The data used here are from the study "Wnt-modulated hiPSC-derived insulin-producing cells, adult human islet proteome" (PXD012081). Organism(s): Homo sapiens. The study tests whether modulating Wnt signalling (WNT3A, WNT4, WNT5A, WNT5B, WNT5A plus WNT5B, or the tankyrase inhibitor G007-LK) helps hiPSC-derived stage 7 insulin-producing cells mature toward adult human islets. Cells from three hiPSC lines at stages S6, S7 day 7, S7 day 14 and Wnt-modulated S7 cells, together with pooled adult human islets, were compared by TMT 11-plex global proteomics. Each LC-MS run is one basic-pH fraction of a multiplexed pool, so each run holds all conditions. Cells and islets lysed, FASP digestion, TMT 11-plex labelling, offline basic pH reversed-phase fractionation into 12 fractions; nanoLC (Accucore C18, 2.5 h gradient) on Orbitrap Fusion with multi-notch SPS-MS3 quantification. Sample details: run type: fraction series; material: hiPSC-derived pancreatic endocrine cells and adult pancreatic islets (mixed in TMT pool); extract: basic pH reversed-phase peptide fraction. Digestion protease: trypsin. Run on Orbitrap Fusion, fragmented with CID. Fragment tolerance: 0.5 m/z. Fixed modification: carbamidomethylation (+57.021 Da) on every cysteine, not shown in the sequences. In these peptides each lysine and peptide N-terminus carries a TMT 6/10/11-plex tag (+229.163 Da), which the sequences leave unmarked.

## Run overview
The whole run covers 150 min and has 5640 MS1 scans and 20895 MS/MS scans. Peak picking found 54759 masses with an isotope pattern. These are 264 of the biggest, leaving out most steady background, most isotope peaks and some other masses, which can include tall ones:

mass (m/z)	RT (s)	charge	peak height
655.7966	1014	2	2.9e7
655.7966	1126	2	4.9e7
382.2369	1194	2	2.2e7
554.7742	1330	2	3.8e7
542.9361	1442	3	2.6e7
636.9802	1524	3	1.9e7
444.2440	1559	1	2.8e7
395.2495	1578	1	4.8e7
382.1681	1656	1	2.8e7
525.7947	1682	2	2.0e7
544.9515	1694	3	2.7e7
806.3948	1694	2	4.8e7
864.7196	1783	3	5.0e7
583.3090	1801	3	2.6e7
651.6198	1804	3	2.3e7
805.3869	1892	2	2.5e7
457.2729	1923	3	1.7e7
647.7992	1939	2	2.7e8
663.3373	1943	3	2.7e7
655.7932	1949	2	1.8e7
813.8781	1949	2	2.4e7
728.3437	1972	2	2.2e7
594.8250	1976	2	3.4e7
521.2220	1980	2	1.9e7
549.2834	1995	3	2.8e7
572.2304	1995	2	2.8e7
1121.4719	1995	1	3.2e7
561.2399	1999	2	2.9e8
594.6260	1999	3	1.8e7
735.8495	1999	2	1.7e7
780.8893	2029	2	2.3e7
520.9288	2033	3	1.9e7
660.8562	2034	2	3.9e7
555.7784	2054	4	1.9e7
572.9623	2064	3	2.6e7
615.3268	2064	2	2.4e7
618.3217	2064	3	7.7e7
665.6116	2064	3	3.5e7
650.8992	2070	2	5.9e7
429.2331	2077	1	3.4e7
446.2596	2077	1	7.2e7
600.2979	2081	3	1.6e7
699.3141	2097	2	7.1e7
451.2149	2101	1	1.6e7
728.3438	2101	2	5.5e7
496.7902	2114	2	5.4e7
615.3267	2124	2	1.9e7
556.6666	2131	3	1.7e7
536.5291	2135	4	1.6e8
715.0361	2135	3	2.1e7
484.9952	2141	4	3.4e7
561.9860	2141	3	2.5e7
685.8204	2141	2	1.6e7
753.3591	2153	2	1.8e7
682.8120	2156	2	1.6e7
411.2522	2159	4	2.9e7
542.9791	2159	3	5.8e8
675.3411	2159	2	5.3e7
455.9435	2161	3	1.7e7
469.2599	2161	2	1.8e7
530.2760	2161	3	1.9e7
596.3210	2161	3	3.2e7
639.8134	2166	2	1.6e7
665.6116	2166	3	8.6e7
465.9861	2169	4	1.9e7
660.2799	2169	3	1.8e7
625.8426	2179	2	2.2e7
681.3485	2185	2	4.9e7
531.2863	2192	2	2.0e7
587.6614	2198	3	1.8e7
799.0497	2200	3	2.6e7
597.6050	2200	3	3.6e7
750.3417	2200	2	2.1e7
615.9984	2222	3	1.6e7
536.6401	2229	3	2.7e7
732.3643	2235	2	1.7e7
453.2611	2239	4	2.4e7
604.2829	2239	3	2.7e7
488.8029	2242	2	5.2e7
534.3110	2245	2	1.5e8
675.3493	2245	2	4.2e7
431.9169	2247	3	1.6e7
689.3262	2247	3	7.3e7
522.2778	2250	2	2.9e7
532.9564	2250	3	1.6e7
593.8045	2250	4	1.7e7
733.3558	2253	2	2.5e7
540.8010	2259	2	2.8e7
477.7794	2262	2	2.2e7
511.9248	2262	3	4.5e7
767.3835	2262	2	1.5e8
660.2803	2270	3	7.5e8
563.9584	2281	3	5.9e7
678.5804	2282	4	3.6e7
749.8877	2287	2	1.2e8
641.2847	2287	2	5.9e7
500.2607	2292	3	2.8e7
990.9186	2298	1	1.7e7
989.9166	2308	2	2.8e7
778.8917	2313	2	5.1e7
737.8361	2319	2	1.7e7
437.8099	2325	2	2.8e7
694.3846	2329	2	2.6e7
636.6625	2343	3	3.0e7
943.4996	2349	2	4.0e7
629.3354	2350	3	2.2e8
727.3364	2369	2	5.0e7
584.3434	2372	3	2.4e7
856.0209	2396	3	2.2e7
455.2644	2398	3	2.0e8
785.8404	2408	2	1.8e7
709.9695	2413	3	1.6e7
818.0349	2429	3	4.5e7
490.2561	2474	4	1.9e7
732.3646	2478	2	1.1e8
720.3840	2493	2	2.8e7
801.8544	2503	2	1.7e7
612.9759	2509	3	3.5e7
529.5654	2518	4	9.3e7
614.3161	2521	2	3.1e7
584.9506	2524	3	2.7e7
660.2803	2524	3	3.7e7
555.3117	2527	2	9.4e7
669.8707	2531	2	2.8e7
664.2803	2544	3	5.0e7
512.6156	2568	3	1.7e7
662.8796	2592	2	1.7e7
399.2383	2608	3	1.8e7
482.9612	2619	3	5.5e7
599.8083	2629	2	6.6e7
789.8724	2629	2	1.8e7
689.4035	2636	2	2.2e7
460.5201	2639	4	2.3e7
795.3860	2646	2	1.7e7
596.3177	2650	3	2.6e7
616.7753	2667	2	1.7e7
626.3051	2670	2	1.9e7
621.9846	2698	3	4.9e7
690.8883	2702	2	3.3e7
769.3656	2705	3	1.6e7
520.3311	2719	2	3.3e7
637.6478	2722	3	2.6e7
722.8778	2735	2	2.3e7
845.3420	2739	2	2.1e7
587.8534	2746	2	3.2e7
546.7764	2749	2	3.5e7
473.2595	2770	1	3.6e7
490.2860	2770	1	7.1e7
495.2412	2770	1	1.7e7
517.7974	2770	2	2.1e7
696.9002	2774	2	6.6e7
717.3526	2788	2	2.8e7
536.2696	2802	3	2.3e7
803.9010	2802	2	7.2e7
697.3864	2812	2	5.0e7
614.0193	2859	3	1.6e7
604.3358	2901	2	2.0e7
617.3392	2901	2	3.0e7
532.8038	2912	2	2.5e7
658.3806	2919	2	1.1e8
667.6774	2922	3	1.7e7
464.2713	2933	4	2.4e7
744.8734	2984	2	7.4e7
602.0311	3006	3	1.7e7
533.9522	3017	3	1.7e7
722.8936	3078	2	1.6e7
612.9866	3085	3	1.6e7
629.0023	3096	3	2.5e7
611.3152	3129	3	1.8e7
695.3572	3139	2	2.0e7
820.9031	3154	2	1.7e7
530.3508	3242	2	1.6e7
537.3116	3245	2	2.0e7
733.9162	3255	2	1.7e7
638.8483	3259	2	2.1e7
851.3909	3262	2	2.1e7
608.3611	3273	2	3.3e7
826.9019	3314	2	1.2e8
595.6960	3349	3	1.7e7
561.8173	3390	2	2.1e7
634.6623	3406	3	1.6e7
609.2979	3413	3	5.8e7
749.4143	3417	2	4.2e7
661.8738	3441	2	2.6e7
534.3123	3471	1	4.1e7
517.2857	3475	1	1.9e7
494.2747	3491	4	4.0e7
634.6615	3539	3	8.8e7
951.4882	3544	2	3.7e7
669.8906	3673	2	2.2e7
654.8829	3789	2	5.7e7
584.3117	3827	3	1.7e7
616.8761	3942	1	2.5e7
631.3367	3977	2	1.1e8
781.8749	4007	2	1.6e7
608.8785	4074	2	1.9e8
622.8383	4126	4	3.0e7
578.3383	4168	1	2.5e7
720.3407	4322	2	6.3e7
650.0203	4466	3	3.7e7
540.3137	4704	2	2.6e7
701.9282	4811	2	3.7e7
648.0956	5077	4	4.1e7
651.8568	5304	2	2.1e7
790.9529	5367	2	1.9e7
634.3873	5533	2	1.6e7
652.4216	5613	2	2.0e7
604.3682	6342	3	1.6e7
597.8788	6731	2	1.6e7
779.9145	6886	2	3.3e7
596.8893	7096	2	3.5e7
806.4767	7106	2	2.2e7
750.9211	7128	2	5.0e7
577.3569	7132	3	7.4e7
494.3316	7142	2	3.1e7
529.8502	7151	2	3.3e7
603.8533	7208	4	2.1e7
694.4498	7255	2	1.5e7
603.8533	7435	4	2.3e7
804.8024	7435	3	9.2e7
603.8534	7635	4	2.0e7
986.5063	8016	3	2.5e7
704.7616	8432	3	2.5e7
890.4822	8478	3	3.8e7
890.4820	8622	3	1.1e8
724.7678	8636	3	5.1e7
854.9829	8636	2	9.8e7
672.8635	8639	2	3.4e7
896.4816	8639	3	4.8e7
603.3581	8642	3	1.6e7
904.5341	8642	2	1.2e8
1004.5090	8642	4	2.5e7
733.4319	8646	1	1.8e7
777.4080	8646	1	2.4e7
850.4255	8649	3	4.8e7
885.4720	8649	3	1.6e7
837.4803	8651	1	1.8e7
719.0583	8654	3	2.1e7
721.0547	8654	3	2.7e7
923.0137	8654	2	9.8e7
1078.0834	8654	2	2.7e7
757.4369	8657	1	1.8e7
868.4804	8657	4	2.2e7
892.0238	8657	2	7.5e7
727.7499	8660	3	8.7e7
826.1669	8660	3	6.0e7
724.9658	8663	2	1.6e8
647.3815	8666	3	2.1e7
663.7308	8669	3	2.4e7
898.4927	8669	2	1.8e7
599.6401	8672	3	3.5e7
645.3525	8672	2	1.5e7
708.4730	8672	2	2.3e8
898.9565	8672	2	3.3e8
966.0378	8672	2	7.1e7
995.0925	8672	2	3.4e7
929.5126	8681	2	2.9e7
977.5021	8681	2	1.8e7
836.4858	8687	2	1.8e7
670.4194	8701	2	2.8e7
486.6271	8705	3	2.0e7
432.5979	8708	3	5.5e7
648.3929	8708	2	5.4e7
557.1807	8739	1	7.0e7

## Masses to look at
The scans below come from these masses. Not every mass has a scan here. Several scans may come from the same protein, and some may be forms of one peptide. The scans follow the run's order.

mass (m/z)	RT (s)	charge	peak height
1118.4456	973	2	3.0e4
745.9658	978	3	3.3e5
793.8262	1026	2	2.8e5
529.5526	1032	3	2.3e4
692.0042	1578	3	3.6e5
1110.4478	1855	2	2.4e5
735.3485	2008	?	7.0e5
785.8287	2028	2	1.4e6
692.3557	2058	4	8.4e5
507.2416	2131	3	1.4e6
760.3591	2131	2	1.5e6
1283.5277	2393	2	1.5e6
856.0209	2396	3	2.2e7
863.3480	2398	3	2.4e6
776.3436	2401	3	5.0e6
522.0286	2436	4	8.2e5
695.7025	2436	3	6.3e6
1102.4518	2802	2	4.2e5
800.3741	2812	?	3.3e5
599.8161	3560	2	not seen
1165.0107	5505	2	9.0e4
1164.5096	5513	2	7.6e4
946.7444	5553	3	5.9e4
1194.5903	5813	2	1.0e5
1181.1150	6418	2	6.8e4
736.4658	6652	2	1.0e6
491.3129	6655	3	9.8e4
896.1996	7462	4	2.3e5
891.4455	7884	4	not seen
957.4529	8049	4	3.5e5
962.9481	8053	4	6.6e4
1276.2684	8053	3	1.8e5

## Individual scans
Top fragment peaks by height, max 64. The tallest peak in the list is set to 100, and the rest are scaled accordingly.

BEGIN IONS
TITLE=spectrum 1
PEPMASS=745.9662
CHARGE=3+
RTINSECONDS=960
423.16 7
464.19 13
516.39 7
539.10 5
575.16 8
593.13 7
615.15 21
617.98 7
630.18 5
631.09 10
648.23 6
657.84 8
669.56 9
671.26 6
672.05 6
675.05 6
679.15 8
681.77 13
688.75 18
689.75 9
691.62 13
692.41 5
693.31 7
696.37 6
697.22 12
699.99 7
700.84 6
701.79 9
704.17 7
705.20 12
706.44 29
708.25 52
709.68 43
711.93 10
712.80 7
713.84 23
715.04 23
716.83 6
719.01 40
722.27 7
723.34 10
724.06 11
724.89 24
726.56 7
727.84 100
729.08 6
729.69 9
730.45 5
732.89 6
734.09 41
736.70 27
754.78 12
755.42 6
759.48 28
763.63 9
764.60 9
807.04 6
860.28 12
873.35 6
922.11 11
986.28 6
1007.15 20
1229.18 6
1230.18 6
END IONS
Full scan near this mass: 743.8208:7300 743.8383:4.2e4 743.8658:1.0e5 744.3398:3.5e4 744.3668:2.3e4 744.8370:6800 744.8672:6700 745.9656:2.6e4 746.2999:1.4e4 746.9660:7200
Assignment: ASQDQTM[Oxidation]CM[Oxidation]DVDECER
Conf.: 99%
Assignments: 464.19 = y3, 593.13 = y4, 615.15 = y9++, 631.09 = b4, 657.84 = b9++, 688.75 = y10++, 706.44 = b10-H2O++, 708.25 = y5, 860.28 = b6, 922.11 = y7, 1007.15 = b7, 1229.18 = y9, 1230.18 = y9 isotope

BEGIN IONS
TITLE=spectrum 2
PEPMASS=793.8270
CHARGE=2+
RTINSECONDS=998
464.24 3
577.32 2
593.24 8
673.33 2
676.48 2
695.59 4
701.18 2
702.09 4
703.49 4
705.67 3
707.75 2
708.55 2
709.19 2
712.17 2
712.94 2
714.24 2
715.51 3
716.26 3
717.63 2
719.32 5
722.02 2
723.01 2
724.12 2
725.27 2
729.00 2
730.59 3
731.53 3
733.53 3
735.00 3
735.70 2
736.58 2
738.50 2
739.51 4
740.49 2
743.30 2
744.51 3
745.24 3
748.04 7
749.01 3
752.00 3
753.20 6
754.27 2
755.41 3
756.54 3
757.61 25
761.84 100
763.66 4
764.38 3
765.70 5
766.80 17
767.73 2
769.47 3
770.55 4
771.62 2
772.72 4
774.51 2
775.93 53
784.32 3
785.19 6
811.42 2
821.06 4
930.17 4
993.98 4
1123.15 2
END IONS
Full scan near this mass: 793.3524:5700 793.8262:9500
Assignment: NCM[Oxidation]DIDECER
Conf.: 90%
Assignments: 464.24 = y3, 593.24 = y4

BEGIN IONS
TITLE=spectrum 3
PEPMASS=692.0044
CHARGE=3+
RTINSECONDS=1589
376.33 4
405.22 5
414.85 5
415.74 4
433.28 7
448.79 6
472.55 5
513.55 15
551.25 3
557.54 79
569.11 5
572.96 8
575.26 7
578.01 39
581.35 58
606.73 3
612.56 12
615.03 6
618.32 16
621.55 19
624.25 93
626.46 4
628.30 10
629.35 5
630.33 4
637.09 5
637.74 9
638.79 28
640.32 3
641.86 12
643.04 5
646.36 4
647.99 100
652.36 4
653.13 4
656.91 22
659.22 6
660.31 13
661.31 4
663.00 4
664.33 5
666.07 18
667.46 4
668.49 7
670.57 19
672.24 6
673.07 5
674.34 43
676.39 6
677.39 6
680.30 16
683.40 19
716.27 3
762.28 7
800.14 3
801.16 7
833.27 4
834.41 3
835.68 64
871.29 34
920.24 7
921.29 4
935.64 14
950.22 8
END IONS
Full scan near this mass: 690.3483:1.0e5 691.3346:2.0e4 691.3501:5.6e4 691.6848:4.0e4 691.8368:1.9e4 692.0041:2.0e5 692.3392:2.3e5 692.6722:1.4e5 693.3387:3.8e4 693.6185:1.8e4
Assignment: HSPTEDEESAKAEAD
Conf.: 99%
Assignments: 405.22 = y4, 513.55 = b7++, 551.25 = b3, 557.54 = b11+++, 578.01 = b8++, 612.56 = b9-H2O++, 621.55 = b9++, 624.25 = b13+++, 652.36 = b4, 656.91 = b10++, 835.68 = b11++, 871.29 = b12++, 935.64 = b13++

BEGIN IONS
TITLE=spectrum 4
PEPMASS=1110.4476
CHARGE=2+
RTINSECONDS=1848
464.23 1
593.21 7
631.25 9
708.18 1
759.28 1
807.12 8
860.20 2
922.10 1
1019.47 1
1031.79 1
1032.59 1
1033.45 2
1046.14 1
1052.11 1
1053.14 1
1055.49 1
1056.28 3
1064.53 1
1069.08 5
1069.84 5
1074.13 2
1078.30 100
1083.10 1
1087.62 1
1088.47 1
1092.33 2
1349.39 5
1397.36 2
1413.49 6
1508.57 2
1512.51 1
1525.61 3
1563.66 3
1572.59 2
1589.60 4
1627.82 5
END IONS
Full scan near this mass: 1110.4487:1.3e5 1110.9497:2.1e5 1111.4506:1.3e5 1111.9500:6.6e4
Against scan 1, this peptide measures about 16.00 Da lighter. Recurring here: scan 1's b4, y4 and y5.
Assignment: ASQDQTM[Oxidation]CMDVDECER
Conf.: 70%
Other candidates: ASQDQTMCM[Oxidation]DVDECER [30%]
Too few site-determining ions to place the modification firmly.
Assignments for the first candidate: 593.21 = y4, 631.25 = b4, 708.18 = y5, 807.12 = y6, 1413.49 = b10, 1572.59 = y12-NH3, 1589.60 = y12, 1627.82 = b12

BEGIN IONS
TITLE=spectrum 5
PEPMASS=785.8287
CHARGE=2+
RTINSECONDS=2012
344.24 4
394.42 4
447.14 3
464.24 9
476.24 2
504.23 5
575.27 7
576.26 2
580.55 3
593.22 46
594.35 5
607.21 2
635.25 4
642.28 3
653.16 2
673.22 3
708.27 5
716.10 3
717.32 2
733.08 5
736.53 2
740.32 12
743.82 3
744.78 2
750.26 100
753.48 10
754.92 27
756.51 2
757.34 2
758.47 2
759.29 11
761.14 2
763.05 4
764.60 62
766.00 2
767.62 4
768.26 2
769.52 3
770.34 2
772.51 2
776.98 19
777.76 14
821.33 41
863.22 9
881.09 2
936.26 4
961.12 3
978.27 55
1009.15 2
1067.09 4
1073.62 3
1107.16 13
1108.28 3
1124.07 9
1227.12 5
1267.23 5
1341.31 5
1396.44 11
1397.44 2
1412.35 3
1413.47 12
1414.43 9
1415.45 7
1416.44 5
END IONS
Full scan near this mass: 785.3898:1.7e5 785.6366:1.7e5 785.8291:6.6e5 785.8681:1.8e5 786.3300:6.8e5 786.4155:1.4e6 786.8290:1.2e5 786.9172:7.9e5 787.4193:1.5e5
Assignment: NCMDIDECER
Conf.: 99%
Assignments: 344.24 = b1, 447.14 = y3-NH3, 464.24 = y3, 476.24 = a2, 504.23 = b2, 575.27 = y4-H2O, 593.22 = y4, 594.35 = y4 isotope, 607.21 = a3, 635.25 = b3, 708.27 = y5, 733.08 = b4-NH3, 750.26 = b4, 776.98 = p-H2O++, 821.33 = y6, 863.22 = b5, 936.26 = y7, 978.27 = b6, 1107.16 = b7, 1108.28 = b7 isotope, 1396.44 = b9, 1397.44 = b9 isotope

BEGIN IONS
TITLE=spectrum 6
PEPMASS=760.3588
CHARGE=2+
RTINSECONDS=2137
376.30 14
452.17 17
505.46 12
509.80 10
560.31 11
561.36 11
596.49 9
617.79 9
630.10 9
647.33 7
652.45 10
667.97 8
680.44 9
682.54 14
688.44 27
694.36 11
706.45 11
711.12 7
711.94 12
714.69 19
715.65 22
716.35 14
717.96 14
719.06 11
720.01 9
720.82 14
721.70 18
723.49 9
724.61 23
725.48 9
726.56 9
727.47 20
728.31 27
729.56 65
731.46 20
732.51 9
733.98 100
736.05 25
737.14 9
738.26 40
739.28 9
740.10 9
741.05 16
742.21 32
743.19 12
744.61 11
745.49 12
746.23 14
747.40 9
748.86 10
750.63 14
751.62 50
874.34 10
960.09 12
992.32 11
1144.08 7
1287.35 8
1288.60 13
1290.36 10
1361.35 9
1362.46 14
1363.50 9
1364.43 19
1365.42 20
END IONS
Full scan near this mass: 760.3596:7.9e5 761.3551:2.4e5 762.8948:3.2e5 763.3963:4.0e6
Assignment: CECNMGYK
Conf.: 90%
Assignments: 376.30 = y1, 596.49 = y3, 727.47 = y4, 751.62 = p-H2O++

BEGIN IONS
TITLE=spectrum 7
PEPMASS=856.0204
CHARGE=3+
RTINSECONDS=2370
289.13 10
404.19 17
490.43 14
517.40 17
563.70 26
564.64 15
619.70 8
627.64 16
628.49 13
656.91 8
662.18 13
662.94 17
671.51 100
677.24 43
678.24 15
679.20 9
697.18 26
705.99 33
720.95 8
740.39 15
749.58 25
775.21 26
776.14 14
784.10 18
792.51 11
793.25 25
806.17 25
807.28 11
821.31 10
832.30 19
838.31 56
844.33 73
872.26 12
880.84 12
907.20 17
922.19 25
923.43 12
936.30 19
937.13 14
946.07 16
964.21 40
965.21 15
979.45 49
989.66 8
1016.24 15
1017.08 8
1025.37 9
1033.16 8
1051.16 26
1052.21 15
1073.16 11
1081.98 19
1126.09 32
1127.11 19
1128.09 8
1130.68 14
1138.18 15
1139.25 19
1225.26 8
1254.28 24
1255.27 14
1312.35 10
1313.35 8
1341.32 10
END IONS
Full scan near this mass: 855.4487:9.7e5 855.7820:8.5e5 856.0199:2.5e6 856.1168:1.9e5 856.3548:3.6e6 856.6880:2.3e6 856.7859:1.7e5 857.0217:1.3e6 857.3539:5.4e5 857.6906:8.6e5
Assignment: CECNEGFQSSSSGTECLDNR
Conf.: 99%
Assignments: 289.13 = y2, 404.19 = y3, 656.91 = y12++, 677.24 = y5, 678.24 = y5 isotope, 705.99 = b10-H2O++, 720.95 = y13++, 775.21 = b4-H2O, 793.25 = b4, 806.17 = y6, 807.28 = y6 isotope, 821.31 = b13-H2O++, 880.84 = b14++, 907.20 = y7, 922.19 = b5, 964.21 = y8, 965.21 = y8 isotope, 979.45 = b6, 1025.37 = b16++, 1033.16 = y9-H2O, 1051.16 = y9, 1052.21 = y9 isotope, 1081.98 = b17++, 1126.09 = b7, 1127.11 = b7 isotope, 1138.18 = y10, 1139.25 = b18++, 1225.26 = y11, 1254.28 = b8, 1255.27 = b8 isotope, 1312.35 = y12, 1313.35 = y12 isotope, 1341.32 = b9

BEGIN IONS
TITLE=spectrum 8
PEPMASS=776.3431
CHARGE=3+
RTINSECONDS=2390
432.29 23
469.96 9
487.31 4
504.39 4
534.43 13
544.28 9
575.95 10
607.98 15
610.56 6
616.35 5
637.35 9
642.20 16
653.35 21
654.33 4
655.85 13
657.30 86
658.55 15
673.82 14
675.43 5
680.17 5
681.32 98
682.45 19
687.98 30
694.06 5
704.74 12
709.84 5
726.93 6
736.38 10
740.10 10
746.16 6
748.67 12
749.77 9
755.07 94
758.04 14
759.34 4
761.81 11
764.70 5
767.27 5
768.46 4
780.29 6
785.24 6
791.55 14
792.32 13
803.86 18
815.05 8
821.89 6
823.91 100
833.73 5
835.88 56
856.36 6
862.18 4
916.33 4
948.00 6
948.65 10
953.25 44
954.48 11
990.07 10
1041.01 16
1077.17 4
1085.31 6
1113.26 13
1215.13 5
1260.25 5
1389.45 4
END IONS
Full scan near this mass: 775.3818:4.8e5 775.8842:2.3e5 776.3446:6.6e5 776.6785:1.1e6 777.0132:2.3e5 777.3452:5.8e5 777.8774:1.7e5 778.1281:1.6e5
Assignment: AWGHPCEM[Oxidation]CPAQPQPCR
Conf.: 99%
Assignments: 432.29 = y3, 469.96 = b6++, 487.31 = b2, 534.43 = b7++, 544.28 = b3, 607.98 = b8++, 653.35 = a4, 657.30 = y5, 681.32 = b4, 682.45 = b4 isotope, 687.98 = b9++, 736.38 = b10++, 785.24 = y6, 823.91 = y13++, 835.88 = b12++, 856.36 = y7, 948.65 = b14++, 953.25 = y8, 1077.17 = b16++, 1113.26 = y9, 1389.45 = y11

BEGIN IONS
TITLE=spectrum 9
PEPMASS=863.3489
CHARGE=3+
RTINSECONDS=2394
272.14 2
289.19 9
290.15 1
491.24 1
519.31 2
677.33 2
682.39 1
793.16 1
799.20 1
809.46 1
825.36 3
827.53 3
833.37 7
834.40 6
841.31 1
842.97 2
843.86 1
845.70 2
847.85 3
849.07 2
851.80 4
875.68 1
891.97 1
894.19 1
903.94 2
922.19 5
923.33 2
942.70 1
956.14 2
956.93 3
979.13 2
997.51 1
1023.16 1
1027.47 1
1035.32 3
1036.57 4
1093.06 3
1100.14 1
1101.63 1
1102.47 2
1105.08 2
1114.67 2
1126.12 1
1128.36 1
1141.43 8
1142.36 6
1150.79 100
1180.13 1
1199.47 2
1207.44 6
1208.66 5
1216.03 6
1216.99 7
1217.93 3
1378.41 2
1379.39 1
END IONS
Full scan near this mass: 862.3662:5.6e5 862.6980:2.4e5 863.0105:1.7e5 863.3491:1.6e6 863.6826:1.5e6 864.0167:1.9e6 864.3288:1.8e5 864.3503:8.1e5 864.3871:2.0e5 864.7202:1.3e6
Assignment: not identified

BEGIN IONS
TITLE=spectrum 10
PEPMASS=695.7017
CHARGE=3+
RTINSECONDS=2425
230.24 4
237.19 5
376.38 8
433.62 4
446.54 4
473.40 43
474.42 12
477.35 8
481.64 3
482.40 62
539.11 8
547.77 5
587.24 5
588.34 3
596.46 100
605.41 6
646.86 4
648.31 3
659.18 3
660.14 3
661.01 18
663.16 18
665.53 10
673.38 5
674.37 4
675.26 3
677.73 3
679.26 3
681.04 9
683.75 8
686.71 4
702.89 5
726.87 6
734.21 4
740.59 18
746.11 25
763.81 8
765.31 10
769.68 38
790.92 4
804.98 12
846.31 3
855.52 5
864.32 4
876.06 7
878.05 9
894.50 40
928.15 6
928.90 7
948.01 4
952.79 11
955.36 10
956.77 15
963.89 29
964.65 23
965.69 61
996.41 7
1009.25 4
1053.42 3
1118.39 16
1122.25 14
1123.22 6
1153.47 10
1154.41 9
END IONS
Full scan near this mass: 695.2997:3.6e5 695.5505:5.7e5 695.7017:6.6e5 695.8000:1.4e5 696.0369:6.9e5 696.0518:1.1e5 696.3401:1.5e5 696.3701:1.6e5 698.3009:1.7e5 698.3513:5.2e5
Assignment: TCKDLDECQTK
Conf.: 99%
Assignments: 376.38 = y1, 473.40 = b4-H2O++ or b2-H2O, 477.35 = y2, 482.40 = b4++, 596.46 = b6++, 605.41 = y3, 661.01 = b7++, 765.31 = y4, 804.98 = b9++, 855.52 = b10++, 878.05 = y10++, 894.50 = y5

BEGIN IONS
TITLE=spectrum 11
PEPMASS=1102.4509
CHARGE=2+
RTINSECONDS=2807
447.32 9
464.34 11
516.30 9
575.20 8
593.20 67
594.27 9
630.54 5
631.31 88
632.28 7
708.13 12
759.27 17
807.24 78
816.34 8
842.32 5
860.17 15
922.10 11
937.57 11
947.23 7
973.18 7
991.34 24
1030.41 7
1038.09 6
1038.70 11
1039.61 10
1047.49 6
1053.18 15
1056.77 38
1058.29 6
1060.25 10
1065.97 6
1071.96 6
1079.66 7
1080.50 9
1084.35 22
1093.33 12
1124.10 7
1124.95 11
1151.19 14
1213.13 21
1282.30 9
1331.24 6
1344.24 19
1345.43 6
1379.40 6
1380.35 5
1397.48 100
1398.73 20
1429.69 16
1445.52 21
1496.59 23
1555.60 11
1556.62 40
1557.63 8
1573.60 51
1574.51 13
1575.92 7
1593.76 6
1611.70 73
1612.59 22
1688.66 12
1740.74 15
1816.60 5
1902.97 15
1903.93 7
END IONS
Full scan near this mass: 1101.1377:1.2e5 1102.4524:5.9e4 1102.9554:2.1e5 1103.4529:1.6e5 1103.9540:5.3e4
Against scan 1, this peptide measures about 31.99 Da lighter. The peaks in common include that scan's b4, b6, y3, y4, y5 and y7.
Assignment: ASQDQTMCMDVDECER
Conf.: 99%
Assignments: 464.34 = y3, 516.30 = b3, 575.20 = y4-H2O, 593.20 = y4, 594.27 = y4 isotope, 631.31 = b4, 632.28 = b4 isotope, 708.13 = y5, 759.27 = b5, 807.24 = y6, 842.32 = b6-H2O, 860.17 = b6, 922.10 = y7, 973.18 = b7-H2O, 991.34 = b7, 1053.18 = y8, 1093.33 = p-H2O++, 1151.19 = b8, 1213.13 = y9, 1282.30 = b9, 1344.24 = y10, 1345.43 = y10 isotope, 1379.40 = b10-H2O, 1397.48 = b10, 1445.52 = y11, 1496.59 = b11, 1555.60 = y12-H2O, 1573.60 = y12, 1574.51 = y12 isotope, 1593.76 = b12-H2O, 1611.70 = b12, 1612.59 = b12 isotope, 1688.66 = y13, 1740.74 = b13, 1816.60 = y14

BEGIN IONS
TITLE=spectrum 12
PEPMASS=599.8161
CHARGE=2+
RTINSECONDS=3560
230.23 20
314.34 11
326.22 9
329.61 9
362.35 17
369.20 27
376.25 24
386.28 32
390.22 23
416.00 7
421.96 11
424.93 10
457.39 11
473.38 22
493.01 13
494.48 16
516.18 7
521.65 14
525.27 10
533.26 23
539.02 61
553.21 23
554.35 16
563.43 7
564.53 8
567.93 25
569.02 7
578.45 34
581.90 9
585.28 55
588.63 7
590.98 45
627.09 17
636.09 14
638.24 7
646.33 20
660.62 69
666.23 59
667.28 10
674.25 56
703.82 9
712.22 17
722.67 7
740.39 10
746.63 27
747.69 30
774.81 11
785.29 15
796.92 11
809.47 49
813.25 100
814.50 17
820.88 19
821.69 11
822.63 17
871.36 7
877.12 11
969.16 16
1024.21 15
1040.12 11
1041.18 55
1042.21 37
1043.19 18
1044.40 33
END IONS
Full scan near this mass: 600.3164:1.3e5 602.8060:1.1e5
Assignment: CYIFPGGR
Conf.: 99%
Assignments: 362.35 = a1, 369.20 = y4-NH3, 386.28 = y4, 390.22 = b1, 516.18 = y5-NH3, 525.27 = a2, 533.26 = y5, 553.21 = b2, 590.98 = p-H2O++, 638.24 = a3, 646.33 = y6, 666.23 = b3, 667.28 = b3 isotope, 809.47 = y7, 813.25 = b4

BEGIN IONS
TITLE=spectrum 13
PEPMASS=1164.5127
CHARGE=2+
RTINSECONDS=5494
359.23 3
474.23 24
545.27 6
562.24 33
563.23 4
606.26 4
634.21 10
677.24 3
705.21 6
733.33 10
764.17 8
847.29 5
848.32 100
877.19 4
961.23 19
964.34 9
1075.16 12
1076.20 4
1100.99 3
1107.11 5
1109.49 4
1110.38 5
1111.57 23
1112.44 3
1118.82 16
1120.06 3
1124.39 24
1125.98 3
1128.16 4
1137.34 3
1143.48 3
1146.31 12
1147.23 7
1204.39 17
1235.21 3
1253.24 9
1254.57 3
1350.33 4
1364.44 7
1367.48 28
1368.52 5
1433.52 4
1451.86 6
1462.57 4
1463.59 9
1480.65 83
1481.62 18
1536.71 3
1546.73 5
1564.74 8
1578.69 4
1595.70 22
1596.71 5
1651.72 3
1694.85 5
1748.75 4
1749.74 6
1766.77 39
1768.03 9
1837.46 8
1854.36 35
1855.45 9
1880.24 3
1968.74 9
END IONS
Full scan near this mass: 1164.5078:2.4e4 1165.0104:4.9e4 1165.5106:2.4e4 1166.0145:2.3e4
Assignment: EDCVDINECSLSDNLCR
Conf.: 99%
Assignments: 359.23 = b1, 474.23 = b2, 545.27 = y4-NH3, 562.24 = y4, 563.23 = y4 isotope, 606.26 = a3, 634.21 = b3, 677.24 = y5, 705.21 = a4, 733.33 = b4, 764.17 = y6, 848.32 = b5, 877.19 = y7, 961.23 = b6, 964.34 = y8, 1075.16 = b7, 1076.20 = b7 isotope, 1124.39 = y9, 1204.39 = b8, 1253.24 = y10, 1350.33 = y11-NH3, 1364.44 = b9, 1367.48 = y11, 1368.52 = y11 isotope, 1433.52 = b10-H2O, 1462.57 = y12-H2O, 1463.59 = y12-NH3, 1480.65 = y12, 1481.62 = y12 isotope, 1536.71 = a11, 1546.73 = b11-H2O, 1564.74 = b11, 1578.69 = y13-NH3, 1595.70 = y13, 1596.71 = y13 isotope, 1651.72 = b12, 1694.85 = y14, 1748.75 = b13-H2O, 1749.74 = b13-NH3, 1766.77 = b13, 1854.36 = y15, 1855.45 = y15 isotope

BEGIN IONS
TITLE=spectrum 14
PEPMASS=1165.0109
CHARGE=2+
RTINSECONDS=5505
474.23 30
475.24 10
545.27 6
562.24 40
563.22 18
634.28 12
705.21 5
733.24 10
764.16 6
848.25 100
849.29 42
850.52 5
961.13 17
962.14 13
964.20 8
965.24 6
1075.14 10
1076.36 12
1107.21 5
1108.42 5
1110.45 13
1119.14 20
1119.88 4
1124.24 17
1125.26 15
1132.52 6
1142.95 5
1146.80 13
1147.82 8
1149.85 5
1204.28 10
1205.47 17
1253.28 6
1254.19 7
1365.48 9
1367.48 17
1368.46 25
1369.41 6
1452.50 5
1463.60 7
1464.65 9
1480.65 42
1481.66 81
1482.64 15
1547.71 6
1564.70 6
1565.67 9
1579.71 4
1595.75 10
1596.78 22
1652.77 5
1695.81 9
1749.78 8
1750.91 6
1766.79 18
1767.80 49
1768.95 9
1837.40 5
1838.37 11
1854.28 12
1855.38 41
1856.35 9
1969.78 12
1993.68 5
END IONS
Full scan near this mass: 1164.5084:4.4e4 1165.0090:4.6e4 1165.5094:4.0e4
Against scan 13, the neutral mass is about 1.00 Da heavier. Recurring here: that scan's b3, b4, b5, b6, y4, y6, y9 and y10.
Assignment: EDCVDIN[Deamidated]ECSLSDNLCR
Conf.: 85%
Assignments: 474.23 = b2, 475.24 = b2 isotope, 545.27 = y4-NH3, 562.24 = y4, 563.22 = y4 isotope, 634.28 = b3, 705.21 = a4, 733.24 = b4, 764.16 = y6, 848.25 = b5, 849.29 = b5 isotope, 961.13 = b6, 1076.36 = b7, 1124.24 = y9, 1125.26 = y9 isotope, 1205.47 = b8, 1253.28 = y10, 1365.48 = b9, 1368.46 = y11, 1369.41 = y11 isotope, 1452.50 = b10, 1463.60 = y12-H2O, 1464.65 = y12-NH3, 1481.66 = y12, 1482.64 = y12 isotope, 1547.71 = b11-H2O, 1565.67 = b11, 1579.71 = y13-NH3, 1596.78 = y13, 1652.77 = b12, 1695.81 = y14, 1749.78 = b13-H2O, 1750.91 = b13-H2O isotope, 1767.80 = b13, 1768.95 = b13 isotope, 1855.38 = y15, 1856.35 = y15 isotope

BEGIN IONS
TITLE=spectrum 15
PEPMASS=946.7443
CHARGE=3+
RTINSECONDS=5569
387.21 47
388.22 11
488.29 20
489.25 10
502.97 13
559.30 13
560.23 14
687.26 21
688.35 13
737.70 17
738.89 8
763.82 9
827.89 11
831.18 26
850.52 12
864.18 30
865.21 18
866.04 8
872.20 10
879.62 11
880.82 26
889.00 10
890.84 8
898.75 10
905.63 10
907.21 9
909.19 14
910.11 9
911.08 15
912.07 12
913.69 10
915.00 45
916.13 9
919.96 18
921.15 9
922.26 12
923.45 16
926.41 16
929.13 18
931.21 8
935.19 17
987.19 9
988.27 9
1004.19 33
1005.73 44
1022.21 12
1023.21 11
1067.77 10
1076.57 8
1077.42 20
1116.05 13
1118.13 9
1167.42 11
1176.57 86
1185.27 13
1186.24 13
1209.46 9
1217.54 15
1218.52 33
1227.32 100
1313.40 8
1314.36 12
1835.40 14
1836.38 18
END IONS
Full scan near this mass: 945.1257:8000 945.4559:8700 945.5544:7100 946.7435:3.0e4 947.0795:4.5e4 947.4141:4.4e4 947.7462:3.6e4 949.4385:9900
Assignment: CVN[Deamidated]M[Oxidation]IGTYQCSCNPGYQATPDR
Conf.: 80%
Other candidates: CVNM[Oxidation]IGTYQCSCN[Deamidated]PGYQATPDR [10%]
Too few site-determining ions to place the modification firmly.
Assignments for the first candidate: 387.21 = y3, 388.22 = y3 isotope, 488.29 = y4, 559.30 = y5, 687.26 = y6, 850.52 = y7, 864.18 = b5, 865.21 = b5 isotope, 907.21 = y8, 909.19 = y15++ or b13-H2O++, 988.27 = y17++, 1004.19 = y9, 1076.57 = b16++, 1118.13 = y19++, 1217.54 = b19-H2O++, 1313.40 = b9

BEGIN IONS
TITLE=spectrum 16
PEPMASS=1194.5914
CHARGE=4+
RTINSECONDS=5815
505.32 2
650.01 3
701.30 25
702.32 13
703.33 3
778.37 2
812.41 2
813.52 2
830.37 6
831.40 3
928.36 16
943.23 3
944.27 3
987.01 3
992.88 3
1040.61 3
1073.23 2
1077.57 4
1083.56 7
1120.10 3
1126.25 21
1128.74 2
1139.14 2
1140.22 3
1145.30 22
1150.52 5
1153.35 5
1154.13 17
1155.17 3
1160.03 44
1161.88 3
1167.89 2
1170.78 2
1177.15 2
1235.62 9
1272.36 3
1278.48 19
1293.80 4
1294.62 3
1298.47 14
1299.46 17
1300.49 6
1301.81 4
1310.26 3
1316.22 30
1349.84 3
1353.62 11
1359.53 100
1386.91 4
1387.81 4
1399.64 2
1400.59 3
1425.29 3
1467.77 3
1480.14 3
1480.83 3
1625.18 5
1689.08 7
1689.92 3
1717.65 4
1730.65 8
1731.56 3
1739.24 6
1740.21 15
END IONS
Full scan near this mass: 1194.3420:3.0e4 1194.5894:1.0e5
Assignment: EREVTKGPAESPDEGITTTEGEGECEQTPEELEPVEK with an M+1 precursor
Conf.: 98%
Assignments: 505.32 = y2, 701.30 = y4, 702.32 = y4 isotope, 778.37 = b10++, 812.41 = y5-H2O, 830.37 = y5, 831.40 = y5 isotope, 928.36 = b13++, 1126.25 = b27+++, 1160.03 = y18++, 1293.80 = b20++, 1298.47 = y9, 1359.53 = y22-NH3++, 1399.64 = y10

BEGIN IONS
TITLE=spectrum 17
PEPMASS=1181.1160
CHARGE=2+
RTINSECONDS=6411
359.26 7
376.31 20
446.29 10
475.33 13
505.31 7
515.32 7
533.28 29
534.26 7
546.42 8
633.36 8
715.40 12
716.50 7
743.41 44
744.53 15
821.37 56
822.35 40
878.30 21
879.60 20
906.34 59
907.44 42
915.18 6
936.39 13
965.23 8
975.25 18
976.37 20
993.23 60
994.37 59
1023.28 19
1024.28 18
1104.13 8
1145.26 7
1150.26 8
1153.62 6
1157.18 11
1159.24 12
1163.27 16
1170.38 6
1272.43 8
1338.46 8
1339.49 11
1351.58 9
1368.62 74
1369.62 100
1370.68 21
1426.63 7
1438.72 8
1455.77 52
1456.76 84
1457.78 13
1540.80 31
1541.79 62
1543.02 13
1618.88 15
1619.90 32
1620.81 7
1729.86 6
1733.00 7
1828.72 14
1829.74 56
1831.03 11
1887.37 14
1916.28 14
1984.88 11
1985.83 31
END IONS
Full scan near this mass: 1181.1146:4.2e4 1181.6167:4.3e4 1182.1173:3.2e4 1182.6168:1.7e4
Assignment: ESSPLYSPTFSDSTSAVK
Conf.: 99%
Assignments: 376.31 = y1, 446.29 = b2, 475.33 = y2, 505.31 = a3, 515.32 = b3-H2O, 533.28 = b3, 534.26 = b3 isotope, 546.42 = y3, 633.36 = y4, 715.40 = a5, 743.41 = b5, 744.53 = b5 isotope, 821.37 = y6, 878.30 = a6, 906.34 = b6, 907.44 = b6 isotope, 915.18 = y15++, 936.39 = y7, 965.23 = a7, 975.25 = b7-H2O, 976.37 = b7-NH3, 993.23 = b7, 1023.28 = y8, 1153.62 = y9-NH3, 1170.38 = y9, 1338.46 = b10, 1351.58 = y11-NH3, 1368.62 = y11, 1438.72 = y12-NH3, 1455.77 = y12, 1540.80 = b12, 1618.88 = y13, 1828.72 = y15, 1984.88 = y17-H2O, 1985.83 = b17

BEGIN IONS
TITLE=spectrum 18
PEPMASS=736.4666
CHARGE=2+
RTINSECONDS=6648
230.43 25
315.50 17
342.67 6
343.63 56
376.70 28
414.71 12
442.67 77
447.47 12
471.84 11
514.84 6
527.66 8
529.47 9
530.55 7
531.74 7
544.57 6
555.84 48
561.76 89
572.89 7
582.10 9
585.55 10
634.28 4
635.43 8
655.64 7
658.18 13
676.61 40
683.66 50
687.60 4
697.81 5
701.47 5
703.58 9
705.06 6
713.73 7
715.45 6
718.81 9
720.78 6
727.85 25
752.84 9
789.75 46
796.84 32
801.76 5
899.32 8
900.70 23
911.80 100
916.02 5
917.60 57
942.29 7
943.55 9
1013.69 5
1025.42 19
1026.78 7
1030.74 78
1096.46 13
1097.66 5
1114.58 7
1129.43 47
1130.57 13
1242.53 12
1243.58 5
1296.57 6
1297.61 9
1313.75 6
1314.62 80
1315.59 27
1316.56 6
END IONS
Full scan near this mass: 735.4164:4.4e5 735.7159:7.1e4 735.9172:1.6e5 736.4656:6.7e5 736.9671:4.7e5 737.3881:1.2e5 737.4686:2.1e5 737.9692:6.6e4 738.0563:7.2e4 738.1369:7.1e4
Assignment: LVLQIDNAK
Conf.: 99%
Assignments: 315.50 = a1, 343.63 = b1, 376.70 = y1, 414.71 = a2, 442.67 = b2, 447.47 = y2, 527.66 = a3, 544.57 = y3-NH3, 555.84 = b3, 561.76 = y3, 655.64 = a4, 676.61 = y4, 683.66 = b4, 727.85 = p-H2O++, 789.75 = y5, 796.84 = b5, 900.70 = y6-NH3, 911.80 = b6, 917.60 = y6, 1013.69 = y7-NH3, 1030.74 = y7

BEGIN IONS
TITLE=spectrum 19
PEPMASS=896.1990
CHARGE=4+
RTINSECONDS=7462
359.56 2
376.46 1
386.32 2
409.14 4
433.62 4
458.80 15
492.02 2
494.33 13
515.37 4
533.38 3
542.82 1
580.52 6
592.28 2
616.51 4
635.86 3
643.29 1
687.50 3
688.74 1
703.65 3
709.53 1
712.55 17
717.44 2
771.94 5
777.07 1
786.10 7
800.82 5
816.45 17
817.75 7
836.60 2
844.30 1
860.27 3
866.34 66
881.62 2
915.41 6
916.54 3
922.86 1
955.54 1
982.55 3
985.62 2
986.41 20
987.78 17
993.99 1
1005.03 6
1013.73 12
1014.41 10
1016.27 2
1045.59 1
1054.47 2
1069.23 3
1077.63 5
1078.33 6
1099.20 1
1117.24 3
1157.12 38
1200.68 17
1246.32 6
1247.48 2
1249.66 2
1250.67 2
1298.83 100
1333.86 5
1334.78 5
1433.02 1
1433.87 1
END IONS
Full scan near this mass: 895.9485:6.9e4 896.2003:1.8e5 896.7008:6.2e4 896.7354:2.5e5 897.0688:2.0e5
Assignment: VSAEAEVAPVSPEVTQEVVEEHCASPEDK with an M+1 precursor
Conf.: 75%
Other candidates: VSAEAEVAPVSPEVTQ[Deamidated]EVVEEHCASPEDK [5%]
The 1 Da shift has two readings: isotope or deamidation.
Assignments for the first candidate: 687.50 = b5, 717.44 = y4, 816.45 = b6, 915.41 = b7, 916.54 = b7 isotope, 986.41 = b8, 1249.66 = y20++, 1333.86 = y22++

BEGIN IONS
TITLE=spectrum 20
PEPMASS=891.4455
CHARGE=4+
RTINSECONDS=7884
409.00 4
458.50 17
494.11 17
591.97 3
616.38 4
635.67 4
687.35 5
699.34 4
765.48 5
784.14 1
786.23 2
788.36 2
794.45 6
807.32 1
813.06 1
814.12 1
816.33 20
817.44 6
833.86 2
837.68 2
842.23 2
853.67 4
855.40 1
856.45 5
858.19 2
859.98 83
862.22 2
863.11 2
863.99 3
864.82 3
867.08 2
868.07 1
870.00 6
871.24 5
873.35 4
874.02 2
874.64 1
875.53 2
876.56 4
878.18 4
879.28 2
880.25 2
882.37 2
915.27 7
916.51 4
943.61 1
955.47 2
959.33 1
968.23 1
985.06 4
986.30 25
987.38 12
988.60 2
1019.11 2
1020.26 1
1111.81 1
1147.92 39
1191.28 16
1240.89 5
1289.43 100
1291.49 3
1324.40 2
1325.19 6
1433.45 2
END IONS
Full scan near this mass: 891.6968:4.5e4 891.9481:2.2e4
Assignment: no reliable match

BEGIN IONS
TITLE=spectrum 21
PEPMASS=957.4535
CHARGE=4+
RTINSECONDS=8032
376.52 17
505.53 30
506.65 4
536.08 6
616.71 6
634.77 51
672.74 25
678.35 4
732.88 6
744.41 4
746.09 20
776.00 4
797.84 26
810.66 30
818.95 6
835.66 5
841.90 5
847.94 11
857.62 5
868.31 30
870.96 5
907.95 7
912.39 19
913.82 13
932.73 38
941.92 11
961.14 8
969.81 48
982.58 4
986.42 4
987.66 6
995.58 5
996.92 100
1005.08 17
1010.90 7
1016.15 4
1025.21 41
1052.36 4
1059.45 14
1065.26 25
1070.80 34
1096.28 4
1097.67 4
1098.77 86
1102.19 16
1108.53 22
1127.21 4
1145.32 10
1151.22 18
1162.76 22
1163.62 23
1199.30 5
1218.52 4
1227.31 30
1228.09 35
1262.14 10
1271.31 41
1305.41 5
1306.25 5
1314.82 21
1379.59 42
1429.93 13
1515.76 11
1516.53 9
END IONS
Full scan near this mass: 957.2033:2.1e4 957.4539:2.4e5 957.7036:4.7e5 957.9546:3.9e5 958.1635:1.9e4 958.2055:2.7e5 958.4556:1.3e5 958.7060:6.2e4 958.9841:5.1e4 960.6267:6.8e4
Assignment: QGVDDIEKFEDEGAGFEESSETGDYEEK
Conf.: 99%
Assignments: 376.52 = y1, 505.53 = y2, 506.65 = y2 isotope, 536.08 = y7++, 616.71 = y3-H2O, 634.77 = y3, 672.74 = b8++, 746.09 = b9++, 797.84 = y4, 810.66 = b10++, 857.62 = b6, 868.31 = b11++, 932.73 = b12++, 961.14 = b13++, 969.81 = y6, 982.58 = y16++, 996.92 = b14++, 1025.21 = b15++, 1070.80 = y7, 1098.77 = b16++, 1271.31 = b19++, 1314.82 = b20++, 1379.59 = b21++, 1429.93 = b22++, 1515.76 = b24++

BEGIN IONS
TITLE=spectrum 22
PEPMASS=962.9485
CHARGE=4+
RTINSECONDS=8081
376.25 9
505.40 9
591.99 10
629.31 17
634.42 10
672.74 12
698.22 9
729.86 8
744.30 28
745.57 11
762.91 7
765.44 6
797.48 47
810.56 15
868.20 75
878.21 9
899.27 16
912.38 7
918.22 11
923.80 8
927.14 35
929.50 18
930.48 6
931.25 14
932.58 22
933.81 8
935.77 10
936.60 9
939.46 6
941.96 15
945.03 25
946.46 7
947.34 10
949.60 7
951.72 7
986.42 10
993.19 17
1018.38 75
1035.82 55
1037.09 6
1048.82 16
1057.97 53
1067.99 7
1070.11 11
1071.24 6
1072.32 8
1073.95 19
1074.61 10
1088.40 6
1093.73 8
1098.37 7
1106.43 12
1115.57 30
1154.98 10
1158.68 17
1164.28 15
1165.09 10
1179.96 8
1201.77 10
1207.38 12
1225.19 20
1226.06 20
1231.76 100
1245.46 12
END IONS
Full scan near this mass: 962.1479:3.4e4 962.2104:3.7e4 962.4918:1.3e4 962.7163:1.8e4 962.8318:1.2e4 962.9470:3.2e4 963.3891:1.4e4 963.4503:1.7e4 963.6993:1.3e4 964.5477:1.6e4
Against scan 21, the neutral mass is about 21.98 Da heavier. The peaks in common include scan 21's b10++, b11++, b12++, b16++, y1, y2, y3 and y4.
Assignment: QGVDDIEKFEDEGAGFEESSETGDYEEK plus a sodium ion in place of a proton (+21.982 Da), site not determined
Conf.: 90%
Assignments: 376.25 = y1, 505.40 = y2, 629.31 = b4, 634.42 = y3, 744.30 = b5, 762.91 = y11++, 797.48 = y4, 810.56 = b10++, 868.20 = b11++, 912.38 = y5, 929.50 = y14++, 932.58 = b12++, 986.42 = b7, 1035.82 = y23+++, 1057.97 = y17++, 1098.37 = b16++, 1115.57 = y18++, 1179.96 = y19++

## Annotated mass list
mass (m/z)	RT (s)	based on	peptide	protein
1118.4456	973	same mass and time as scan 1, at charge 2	ASQDQTM[Oxidation]CM[Oxidation]DVDECER	FBN2
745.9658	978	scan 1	ASQDQTM[Oxidation]CM[Oxidation]DVDECER	FBN2
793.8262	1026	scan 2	NCM[Oxidation]DIDECER	FBN2
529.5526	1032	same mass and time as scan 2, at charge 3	NCM[Oxidation]DIDECER	FBN2
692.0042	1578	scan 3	HSPTEDEESAKAEAD	MAP1B
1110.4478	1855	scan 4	ASQDQTM[Oxidation]CMDVDECER (site uncertain)	FBN2
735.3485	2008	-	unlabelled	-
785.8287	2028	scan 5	NCMDIDECER	FBN2
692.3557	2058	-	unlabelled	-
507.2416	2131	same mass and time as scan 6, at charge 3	CECNMGYK	FBN2
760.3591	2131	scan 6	CECNMGYK	FBN2
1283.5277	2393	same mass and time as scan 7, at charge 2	CECNEGFQSSSSGTECLDNR	FBN2
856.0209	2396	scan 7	CECNEGFQSSSSGTECLDNR	FBN2
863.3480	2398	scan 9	unlabelled	-
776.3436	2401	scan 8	AWGHPCEM[Oxidation]CPAQPQPCR	FBN2
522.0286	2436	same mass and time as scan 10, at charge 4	TCKDLDECQTK	FBN2
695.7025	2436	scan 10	TCKDLDECQTK	FBN2
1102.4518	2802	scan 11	ASQDQTMCMDVDECER	FBN2
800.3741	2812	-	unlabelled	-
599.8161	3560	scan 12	CYIFPGGR	MAP1B (or a close relative)
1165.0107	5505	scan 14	EDCVDIN[Deamidated]ECSLSDNLCR	FBN2
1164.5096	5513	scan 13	EDCVDINECSLSDNLCR	FBN2
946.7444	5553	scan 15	CVN[Deamidated]M[Oxidation]IGTYQCSCNPGYQATPDR (site uncertain)	FBN2
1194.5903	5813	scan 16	EREVTKGPAESPDEGITTTEGEGECEQTPEELEPVEK with an M+1 precursor	MAP1B
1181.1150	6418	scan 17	ESSPLYSPTFSDSTSAVK	MAP1B
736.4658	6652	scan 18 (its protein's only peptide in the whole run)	LVLQIDNAK	KRT36 (or a close relative), a contaminant (rests on one peptide)
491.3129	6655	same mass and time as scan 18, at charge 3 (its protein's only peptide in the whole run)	LVLQIDNAK	KRT36 (or a close relative), a contaminant (rests on one peptide)
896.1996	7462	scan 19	VSAEAEVAPVSPEVTQEVVEEHCASPEDK with an M+1 precursor (uncertain)	MAP1B, if the peptide is right
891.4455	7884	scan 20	unlabelled	-
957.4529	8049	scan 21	QGVDDIEKFEDEGAGFEESSETGDYEEK	MAP1B
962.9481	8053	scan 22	QGVDDIEKFEDEGAGFEESSETGDYEEK with a sodium ion in place of a proton (+21.982 Da) (unlocalised)	MAP1B
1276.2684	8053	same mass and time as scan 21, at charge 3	QGVDDIEKFEDEGAGFEESSETGDYEEK	MAP1B

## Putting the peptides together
- Scans 1, 2, 4, 5, 6, 7, 8, 10, 11, 13, 14 and 15: 8 peptides of Fibrillin-2 (FBN2, P35556). These scans cover residues 246-262, 519-526, 1155-1164, 1196-1212, 1216-1237, 1925-1940, 2363-2382 and 2529-2539 of its 2912 residues.
- Scans 3, 12, 16, 17, 21 and 22: 5 peptides of Microtubule-associated protein 1B (MAP1B, P46821). These scans cover residues 262-269, 881-945, 969-983 and 1791-1808 of its 2468 residues. 1 of the peptides could also come from a close relative. Scan 19 may belong here too.